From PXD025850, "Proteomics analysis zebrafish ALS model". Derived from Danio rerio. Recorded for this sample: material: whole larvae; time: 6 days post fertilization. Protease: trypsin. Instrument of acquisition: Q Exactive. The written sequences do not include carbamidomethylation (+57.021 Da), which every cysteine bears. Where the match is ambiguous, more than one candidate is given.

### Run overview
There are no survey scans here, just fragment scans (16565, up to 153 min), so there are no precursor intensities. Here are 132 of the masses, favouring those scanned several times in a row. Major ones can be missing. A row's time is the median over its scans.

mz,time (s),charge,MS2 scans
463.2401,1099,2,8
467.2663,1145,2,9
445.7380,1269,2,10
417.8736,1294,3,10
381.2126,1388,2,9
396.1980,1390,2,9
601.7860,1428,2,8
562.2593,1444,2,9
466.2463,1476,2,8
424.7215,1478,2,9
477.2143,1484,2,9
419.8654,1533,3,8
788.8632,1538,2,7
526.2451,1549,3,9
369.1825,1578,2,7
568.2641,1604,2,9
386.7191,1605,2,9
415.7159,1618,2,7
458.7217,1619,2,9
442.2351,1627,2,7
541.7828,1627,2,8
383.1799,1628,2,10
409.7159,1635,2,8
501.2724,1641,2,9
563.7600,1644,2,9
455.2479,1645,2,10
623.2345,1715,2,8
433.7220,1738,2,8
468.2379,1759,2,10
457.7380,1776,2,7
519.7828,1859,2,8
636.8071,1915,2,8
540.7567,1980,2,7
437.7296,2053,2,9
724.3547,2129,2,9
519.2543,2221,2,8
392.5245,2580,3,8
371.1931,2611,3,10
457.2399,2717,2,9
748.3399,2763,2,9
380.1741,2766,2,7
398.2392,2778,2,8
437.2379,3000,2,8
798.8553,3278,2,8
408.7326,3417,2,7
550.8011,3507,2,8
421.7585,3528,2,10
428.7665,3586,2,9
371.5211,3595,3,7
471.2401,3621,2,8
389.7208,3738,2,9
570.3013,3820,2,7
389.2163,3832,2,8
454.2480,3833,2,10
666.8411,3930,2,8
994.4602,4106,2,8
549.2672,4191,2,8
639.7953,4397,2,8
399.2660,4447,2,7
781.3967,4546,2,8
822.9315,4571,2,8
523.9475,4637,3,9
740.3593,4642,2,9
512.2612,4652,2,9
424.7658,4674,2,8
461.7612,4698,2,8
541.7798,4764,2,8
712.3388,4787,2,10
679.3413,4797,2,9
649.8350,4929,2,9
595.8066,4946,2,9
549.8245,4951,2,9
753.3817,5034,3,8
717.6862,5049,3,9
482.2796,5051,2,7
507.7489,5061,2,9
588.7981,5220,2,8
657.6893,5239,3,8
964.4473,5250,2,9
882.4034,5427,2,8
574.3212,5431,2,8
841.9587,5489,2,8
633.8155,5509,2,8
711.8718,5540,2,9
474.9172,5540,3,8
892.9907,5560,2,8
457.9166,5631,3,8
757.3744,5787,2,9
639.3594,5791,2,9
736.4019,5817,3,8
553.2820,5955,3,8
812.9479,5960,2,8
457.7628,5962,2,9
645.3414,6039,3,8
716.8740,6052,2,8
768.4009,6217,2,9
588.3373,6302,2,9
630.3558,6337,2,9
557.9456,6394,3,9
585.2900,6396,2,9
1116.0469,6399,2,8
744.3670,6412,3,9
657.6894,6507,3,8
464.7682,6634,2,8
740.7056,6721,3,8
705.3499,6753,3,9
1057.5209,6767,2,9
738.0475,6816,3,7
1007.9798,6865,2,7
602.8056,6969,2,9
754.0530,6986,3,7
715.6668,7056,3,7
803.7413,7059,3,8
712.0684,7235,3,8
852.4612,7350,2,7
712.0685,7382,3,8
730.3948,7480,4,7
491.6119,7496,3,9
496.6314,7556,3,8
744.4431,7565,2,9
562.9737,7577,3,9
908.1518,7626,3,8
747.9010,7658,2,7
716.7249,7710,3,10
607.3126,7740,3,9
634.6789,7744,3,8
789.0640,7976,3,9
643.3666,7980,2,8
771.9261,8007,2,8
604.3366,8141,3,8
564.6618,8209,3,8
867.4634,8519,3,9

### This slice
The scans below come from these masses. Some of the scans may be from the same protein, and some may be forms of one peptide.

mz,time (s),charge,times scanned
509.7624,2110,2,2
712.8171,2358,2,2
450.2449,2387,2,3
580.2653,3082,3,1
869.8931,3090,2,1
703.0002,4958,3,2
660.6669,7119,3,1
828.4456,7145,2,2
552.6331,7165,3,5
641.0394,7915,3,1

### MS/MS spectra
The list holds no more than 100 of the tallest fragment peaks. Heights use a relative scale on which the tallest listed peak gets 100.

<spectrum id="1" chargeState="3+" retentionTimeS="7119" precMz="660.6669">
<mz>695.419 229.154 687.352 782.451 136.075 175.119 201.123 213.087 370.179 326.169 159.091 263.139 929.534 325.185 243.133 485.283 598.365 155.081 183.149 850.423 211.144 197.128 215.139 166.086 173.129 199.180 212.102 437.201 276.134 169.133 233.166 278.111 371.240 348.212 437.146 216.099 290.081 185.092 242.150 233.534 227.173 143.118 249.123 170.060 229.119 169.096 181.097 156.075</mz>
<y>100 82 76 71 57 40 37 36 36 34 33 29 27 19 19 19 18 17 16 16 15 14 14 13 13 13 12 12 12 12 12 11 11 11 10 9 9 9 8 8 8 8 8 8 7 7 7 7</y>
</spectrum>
Top hit: ATEPDIYNFFSPLNPVR
Est. probability: 0.90
From: Heterogeneous nuclear ribonucleoprotein H1,-like (hnrnph1l, F1QFJ8)
Identified fragments: 175.119 (y1+), 371.240 (y3+), 485.283 (y4+), 598.365 (y5+), 695.419 (y6+), 348.212 (y6++), 782.451 (y7+), 155.081 (b2-H2O+), 325.185 (internal PLN), 326.169 (internal PDI), 136.075 (Y immonium)

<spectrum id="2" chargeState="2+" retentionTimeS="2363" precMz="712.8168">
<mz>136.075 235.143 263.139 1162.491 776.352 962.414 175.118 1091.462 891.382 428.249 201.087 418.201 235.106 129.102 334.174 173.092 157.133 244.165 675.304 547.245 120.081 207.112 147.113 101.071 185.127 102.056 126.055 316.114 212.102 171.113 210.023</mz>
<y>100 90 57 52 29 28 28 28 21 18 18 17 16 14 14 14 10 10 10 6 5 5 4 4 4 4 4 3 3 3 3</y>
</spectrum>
Top hit: VYAEADTQEGADR
Est. probability: 0.99
From: Phosphoacetylglucosamine mutase (pgm3, Q5XFY0)
Identified fragments: 175.118 (y1+), 418.201 (y4+), 547.245 (y5+), 675.304 (y6+), 776.352 (y7+), 891.382 (y8+), 962.414 (y9+), 1091.462 (y10+), 1162.491 (y11+), 263.139 (b2+), 334.174 (b3+), 235.143 (a2+), 173.092 (internal AE-CO), 201.087 (internal AE), 207.112 (internal YA-CO), 235.106 (internal YA), 316.114 (internal EAD), 101.071 (Q immonium), 102.056 (E immonium), 136.075 (Y immonium)

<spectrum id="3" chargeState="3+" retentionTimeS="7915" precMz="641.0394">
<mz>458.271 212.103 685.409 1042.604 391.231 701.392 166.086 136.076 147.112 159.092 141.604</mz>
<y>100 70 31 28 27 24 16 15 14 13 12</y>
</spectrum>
Top hit: GGPNIITLLDIIKDPVSR
Est. probability: 0.90
From: Casein kinase II subunit alpha isoform X1 (csnk2a1, A0AC58HFB8)
Identified fragments: 458.271 (y4+), 701.392 (y6+), 685.409 (y12++), 212.103 (b3+)

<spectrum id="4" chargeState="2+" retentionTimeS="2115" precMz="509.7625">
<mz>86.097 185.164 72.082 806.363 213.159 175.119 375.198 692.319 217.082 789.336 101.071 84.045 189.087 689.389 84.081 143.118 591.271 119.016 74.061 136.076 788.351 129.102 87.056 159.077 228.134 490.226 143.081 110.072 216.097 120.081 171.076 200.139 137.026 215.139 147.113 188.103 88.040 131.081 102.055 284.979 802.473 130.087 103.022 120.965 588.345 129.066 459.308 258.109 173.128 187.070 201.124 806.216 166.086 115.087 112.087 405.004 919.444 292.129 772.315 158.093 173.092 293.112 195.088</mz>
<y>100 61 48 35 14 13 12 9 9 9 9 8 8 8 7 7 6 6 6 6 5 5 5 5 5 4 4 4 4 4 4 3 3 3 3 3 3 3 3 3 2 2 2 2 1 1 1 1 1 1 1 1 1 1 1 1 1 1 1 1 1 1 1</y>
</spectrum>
Top hit: VINTTDAER
Est. probability: 0.99
From: Phosphoacetylglucosamine mutase (pgm3, Q5XFY0)
Identified fragments: 175.119 (y1+), 375.198 (y3+), 490.226 (y4+), 591.271 (y5+), 692.319 (y6+), 806.363 (y7+), 919.444 (y8+), 213.159 (b2+), 158.093 (y1-NH3+), 788.351 (y7-H2O+), 789.336 (y7-NH3+), 185.164 (a2+), 159.077 (internal DA-CO), 187.070 (internal DA), 188.103 (internal NT-CO), 189.087 (internal TD-CO), 200.139 (internal IN-CO), 216.097 (internal NT), 217.082 (internal TD), 228.134 (internal IN), 72.082 (V immonium), 74.061 (T immonium), 84.045 (E-H2O immonium), 86.097 (L/I immonium), 87.056 (N immonium), 88.040 (D immonium), 102.055 (E immonium), 112.087 (R-NH3 immonium)

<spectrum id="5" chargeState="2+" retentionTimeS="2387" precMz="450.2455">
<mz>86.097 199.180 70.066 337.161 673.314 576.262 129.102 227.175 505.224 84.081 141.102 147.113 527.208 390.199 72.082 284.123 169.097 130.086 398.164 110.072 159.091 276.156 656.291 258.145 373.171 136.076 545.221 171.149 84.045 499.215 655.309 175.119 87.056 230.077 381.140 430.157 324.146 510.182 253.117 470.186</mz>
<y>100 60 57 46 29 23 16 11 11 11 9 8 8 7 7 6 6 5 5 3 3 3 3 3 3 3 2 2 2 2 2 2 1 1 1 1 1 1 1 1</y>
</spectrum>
Top hit: LLPADNEK
Est. probability: 0.99
From: Acetyltransferase component of pyruvate dehydrogenase complex (dlat, Q804C3)
Identified fragments: 147.113 (y1+), 276.156 (y2+), 390.199 (y3+), 505.224 (y4+), 253.117 (y4++), 576.262 (y5+), 673.314 (y6+), 337.161 (y6++), 227.175 (b2+), 129.102 (y1-H2O+), 130.086 (y1-NH3+), 258.145 (y2-H2O+), 373.171 (y3-NH3+), 655.309 (y6-H2O+), 656.291 (y6-NH3+), 199.180 (a2+), 141.102 (internal PA-CO), 169.097 (internal PA), 230.077 (internal DN), 284.123 (internal PAD), 398.164 (internal PADN), 430.157 (internal ADNE), 527.208 (internal PADNE), 70.066 (P immonium), 84.045 (E-H2O immonium), 84.081 (K-NH3 immonium), 86.097 (L/I immonium), 87.056 (N immonium)

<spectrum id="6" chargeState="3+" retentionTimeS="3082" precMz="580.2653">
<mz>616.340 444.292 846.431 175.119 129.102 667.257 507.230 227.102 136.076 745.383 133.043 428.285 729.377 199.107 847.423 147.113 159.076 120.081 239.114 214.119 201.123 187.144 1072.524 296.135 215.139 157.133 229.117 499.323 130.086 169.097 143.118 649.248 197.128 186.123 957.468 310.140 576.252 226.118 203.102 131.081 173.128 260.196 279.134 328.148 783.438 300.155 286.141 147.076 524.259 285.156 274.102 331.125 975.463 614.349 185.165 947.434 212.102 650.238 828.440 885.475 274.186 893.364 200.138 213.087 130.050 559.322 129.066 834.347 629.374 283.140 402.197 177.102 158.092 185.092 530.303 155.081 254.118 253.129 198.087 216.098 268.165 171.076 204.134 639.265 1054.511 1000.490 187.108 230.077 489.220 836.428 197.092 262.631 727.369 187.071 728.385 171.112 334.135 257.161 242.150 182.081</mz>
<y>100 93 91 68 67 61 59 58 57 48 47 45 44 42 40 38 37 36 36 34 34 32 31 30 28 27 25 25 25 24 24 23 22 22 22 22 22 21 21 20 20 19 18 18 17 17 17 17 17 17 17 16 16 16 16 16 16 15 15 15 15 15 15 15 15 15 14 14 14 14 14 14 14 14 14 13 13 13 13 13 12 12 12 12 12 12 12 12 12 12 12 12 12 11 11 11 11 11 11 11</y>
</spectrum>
Top hit: HTGPNCPETEGDGLVR
Est. probability: 0.99
From: Heterogeneous nuclear ribonucleoprotein H1,-like (hnrnph1l, F1QFJ8)
Identified fragments: 175.119 (y1+), 274.186 (y2+), 444.292 (y4+), 559.322 (y5+), 616.340 (y6+), 745.383 (y7+), 846.431 (y8+), 1072.524 (y10+), 239.114 (b2+), 296.135 (b3+), 507.230 (b5+), 254.118 (b5++), 667.257 (b6+), 334.135 (b6++), 893.364 (b8+), 158.092 (y1-NH3+), 257.161 (y2-NH3+), 727.369 (y7-H2O+), 957.468 (y9-H2O+), 1054.511 (y10-H2O+), 489.220 (b5-H2O+), 649.248 (b6-H2O+), 650.238 (b6-NH3+), 639.265 (a6+), 230.077 (internal GDG), 286.141 (internal DGL), 310.140 (internal PET-H2O), 328.148 (internal PET), 133.043 (C(cam) immonium)

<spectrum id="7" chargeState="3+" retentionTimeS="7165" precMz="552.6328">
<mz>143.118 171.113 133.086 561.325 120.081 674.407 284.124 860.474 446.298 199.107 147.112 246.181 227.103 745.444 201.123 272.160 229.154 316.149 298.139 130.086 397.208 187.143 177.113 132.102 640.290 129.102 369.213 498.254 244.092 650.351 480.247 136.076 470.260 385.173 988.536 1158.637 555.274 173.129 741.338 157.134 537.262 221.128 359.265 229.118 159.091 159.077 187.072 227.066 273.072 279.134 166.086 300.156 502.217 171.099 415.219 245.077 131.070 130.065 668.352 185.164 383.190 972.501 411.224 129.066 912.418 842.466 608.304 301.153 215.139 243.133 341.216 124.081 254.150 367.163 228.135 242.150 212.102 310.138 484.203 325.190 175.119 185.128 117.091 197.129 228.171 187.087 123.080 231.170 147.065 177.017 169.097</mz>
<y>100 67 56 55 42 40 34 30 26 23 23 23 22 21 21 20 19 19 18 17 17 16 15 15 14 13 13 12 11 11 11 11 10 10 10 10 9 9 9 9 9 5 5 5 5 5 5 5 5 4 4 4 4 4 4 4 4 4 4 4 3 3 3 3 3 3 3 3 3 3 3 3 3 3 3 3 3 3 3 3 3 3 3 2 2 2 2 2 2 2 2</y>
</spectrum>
Top hit: AVTPEGLQDAIDSLVK
Est. probability: 0.99
From: Phosphoacetylglucosamine mutase (pgm3, Q5XFY0)
Identified fragments: 147.112 (y1+), 246.181 (y2+), 359.265 (y3+), 446.298 (y4+), 561.325 (y5+), 674.407 (y6+), 745.444 (y7+), 860.474 (y8+), 988.536 (y9+), 1158.637 (y11+), 171.113 (b2+), 272.160 (b3+), 369.213 (b4+), 498.254 (b5+), 555.274 (b6+), 668.352 (b7+), 129.102 (y1-H2O+), 130.086 (y1-NH3+), 228.171 (y2-H2O+), 229.154 (y2-NH3+), 215.139 (y4-NH3++), 842.466 (y8-H2O+), 254.150 (b3-H2O+), 480.247 (b5-H2O+), 537.262 (b6-H2O+), 650.351 (b7-H2O+), 143.118 (a2+), 341.216 (a4+), 470.260 (a5+), 157.134 (internal AI-CO), 159.077 (internal EG-CO), 173.129 (internal VT-CO), 185.128 (internal AI), 187.072 (internal EG), 199.107 (internal TP), 201.123 (internal VT), 227.103 (internal PE), 229.118 (internal ID), 242.150 (internal LQ), 244.092 (internal QD), 284.124 (internal PEG), 298.139 (internal IDS-H2O), 300.156 (internal EGL), 316.149 (internal IDS), 385.173 (internal TPEG), 397.208 (internal PEGL), 415.219 (internal DSLV), 640.290 (internal PEGLQD)

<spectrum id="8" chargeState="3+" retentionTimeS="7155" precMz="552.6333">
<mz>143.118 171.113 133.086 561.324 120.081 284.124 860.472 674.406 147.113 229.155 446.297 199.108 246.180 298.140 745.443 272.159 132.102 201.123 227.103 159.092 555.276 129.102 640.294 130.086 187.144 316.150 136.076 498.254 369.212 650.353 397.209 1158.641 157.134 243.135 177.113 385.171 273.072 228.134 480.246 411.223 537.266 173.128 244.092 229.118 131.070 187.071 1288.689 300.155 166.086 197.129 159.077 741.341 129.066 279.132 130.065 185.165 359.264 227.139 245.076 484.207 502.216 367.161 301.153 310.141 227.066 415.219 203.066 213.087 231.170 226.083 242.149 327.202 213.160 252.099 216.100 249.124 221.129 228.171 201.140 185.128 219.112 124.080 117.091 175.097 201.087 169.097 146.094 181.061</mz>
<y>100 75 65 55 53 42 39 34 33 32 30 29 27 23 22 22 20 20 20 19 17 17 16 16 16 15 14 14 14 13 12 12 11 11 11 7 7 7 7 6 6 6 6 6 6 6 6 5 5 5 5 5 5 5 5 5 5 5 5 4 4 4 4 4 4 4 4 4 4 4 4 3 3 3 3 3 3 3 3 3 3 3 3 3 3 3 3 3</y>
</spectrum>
The same precursor as scan 7 and at about the same time. Recurring here: scan 7's y2+, y3+, y4+, y5+, y6+, y7+, y8+ and y11+.
Top hit: AVTPEGLQDAIDSLVK
Est. probability: 0.99
From: Phosphoacetylglucosamine mutase (pgm3, Q5XFY0)
Identified fragments: 147.113 (y1+), 246.180 (y2+), 359.264 (y3+), 446.297 (y4+), 561.324 (y5+), 674.406 (y6+), 745.443 (y7+), 860.472 (y8+), 1158.641 (y11+), 171.113 (b2+), 272.159 (b3+), 369.212 (b4+), 498.254 (b5+), 555.276 (b6+), 129.102 (y1-H2O+), 130.086 (y1-NH3+), 228.171 (y2-H2O+), 229.155 (y2-NH3+), 480.246 (b5-H2O+), 537.266 (b6-H2O+), 650.353 (b7-H2O+), 143.118 (a2+), 157.134 (internal AI-CO), 159.077 (internal EG-CO), 173.128 (internal VT-CO), 185.128 (internal AI), 185.165 (internal LV-CO), 187.071 (internal EG), 199.108 (internal TP), 201.123 (internal VT), 203.066 (internal DS), 213.160 (internal LV), 227.103 (internal PE), 229.118 (internal ID), 242.149 (internal LQ), 244.092 (internal QD), 284.124 (internal PEG), 298.140 (internal IDS-H2O), 300.155 (internal EGL), 316.150 (internal IDS), 385.171 (internal TPEG), 397.209 (internal PEGL), 415.219 (internal DSLV), 640.294 (internal PEGLQD)

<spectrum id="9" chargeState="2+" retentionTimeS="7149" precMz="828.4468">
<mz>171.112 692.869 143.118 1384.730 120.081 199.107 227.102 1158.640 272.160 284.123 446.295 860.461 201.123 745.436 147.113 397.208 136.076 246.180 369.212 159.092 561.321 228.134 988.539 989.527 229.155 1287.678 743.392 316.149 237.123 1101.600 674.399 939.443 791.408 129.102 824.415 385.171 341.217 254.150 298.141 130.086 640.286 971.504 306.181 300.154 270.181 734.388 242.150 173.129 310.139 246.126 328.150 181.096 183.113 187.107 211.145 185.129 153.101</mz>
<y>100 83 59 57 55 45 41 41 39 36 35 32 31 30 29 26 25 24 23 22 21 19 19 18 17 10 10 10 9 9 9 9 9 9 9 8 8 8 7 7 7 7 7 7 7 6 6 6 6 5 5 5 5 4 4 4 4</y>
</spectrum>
Same neutral mass as scan 8, at another charge and at about the same time. Shared peaks include that scan's y1+, y2+, y4+, y5+, y6+, y7+, y8+ and y11+.
Top hit: AVTPEGLQDAIDSLVK
Est. probability: 0.99
From: Phosphoacetylglucosamine mutase (pgm3, Q5XFY0)
Identified fragments: 147.113 (y1+), 246.180 (y2+), 446.295 (y4+), 561.321 (y5+), 674.399 (y6+), 745.436 (y7+), 860.461 (y8+), 988.539 (y9+), 1158.640 (y11+), 1287.678 (y12+), 1384.730 (y13+), 692.869 (y13++), 743.392 (y14++), 171.112 (b2+), 272.160 (b3+), 369.212 (b4+), 129.102 (y1-H2O+), 130.086 (y1-NH3+), 229.155 (y2-NH3+), 971.504 (y9-NH3+), 734.388 (y14-H2O++), 153.101 (b2-H2O+), 254.150 (b3-H2O+), 143.118 (a2+), 341.217 (a4+), 173.129 (internal VT-CO), 181.096 (internal TP-H2O), 183.113 (internal VT-H2O), 185.129 (internal AI), 199.107 (internal TP), 201.123 (internal VT), 227.102 (internal PE), 242.150 (internal LQ), 284.123 (internal PEG), 298.141 (internal IDS-H2O), 300.154 (internal EGL), 310.139 (internal TPE-H2O), 316.149 (internal IDS), 328.150 (internal TPE), 385.171 (internal TPEG), 397.208 (internal PEGL)

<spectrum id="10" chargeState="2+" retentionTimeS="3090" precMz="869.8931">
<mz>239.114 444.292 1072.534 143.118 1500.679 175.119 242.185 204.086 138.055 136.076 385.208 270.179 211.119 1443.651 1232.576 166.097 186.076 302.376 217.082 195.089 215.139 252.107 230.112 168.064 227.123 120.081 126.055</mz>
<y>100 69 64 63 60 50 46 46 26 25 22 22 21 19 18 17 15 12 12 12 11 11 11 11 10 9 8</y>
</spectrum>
Same neutral mass as scan 6, in a different charge state and at about the same time. Recurring here: scan 6's b2+, y1+, y4+ and y10+.
Top hit: HTGPNCPETEGDGLVR
Est. probability: 0.90
From: Heterogeneous nuclear ribonucleoprotein H1,-like (hnrnph1l, F1QFJ8)
Identified fragments: 175.119 (y1+), 444.292 (y4+), 1072.534 (y10+), 1232.576 (y11+), 1443.651 (y13+), 1500.679 (y14+), 239.114 (b2+), 211.119 (a2+), 270.179 (internal GLV), 385.208 (internal DGLV)

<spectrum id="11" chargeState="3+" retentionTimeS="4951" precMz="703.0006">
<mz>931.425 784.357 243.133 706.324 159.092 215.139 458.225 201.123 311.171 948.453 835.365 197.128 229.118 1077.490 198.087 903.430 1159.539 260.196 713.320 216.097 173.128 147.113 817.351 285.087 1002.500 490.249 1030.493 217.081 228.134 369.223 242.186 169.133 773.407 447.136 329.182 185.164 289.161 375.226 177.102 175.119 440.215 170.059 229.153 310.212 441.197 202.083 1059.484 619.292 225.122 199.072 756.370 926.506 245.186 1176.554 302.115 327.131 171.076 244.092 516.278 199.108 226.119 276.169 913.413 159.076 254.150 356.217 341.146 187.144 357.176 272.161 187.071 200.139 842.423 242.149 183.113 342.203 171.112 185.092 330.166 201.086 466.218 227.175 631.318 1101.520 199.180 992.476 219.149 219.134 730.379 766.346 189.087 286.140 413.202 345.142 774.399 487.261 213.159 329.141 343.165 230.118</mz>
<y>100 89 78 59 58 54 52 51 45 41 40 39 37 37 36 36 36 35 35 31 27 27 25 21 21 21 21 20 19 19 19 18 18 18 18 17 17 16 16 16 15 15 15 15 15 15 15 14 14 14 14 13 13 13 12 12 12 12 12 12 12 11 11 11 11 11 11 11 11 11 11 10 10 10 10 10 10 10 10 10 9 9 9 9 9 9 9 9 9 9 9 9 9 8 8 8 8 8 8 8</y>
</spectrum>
Top hit: EGRPSGEAFVELESEDDLK
Est. probability: 0.99
From: Heterogeneous nuclear ribonucleoprotein H1,-like (hnrnph1l, F1QFJ8)
Identified fragments: 147.113 (y1+), 260.196 (y2+), 375.226 (y3+), 490.249 (y4+), 619.292 (y5+), 706.324 (y6+), 835.365 (y7+), 948.453 (y8+), 1077.490 (y9+), 1176.554 (y10+), 187.071 (b2+), 713.320 (b7+), 784.357 (b8+), 931.425 (b9+), 466.218 (b9++), 1030.493 (b10+), 1159.539 (b11+), 242.186 (y2-H2O+), 817.351 (y7-H2O+), 1059.484 (y9-H2O+), 766.346 (b8-H2O+), 913.413 (b9-H2O+), 159.076 (a2+), 903.430 (a9+), 1002.500 (a10+), 330.166 (internal LES), 342.203 (internal VEL), 345.142 (internal SGEA), 447.136 (internal SEDD)

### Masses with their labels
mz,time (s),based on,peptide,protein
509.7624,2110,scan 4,VINTTDAER,pgm3
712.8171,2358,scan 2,VYAEADTQEGADR,pgm3
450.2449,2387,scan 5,LLPADNEK,dlat
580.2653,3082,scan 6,HTGPNCPETEGDGLVR,hnrnph1l
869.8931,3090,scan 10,HTGPNCPETEGDGLVR,hnrnph1l
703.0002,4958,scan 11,EGRPSGEAFVELESEDDLK,hnrnph1l
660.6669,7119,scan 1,ATEPDIYNFFSPLNPVR,hnrnph1l
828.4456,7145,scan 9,AVTPEGLQDAIDSLVK,pgm3
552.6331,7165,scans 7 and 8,AVTPEGLQDAIDSLVK,pgm3
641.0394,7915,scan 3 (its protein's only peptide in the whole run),GGPNIITLLDIIKDPVSR,csnk2a1 (rests on one peptide)

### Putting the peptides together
- Scans 1, 6, 10 and 11: 3 peptides of Heterogeneous nuclear ribonucleoprotein H1,-like (hnrnph1l, F1QFJ8). These scans cover residues 46-64, 95-110 and 265-281 of its 407 residues.
- Scans 2, 4, 7, 8 and 9: 3 peptides of Phosphoacetylglucosamine mutase (pgm3, Q5XFY0). These scans cover residues 464-472, 474-489 and 509-521 of its 545 residues.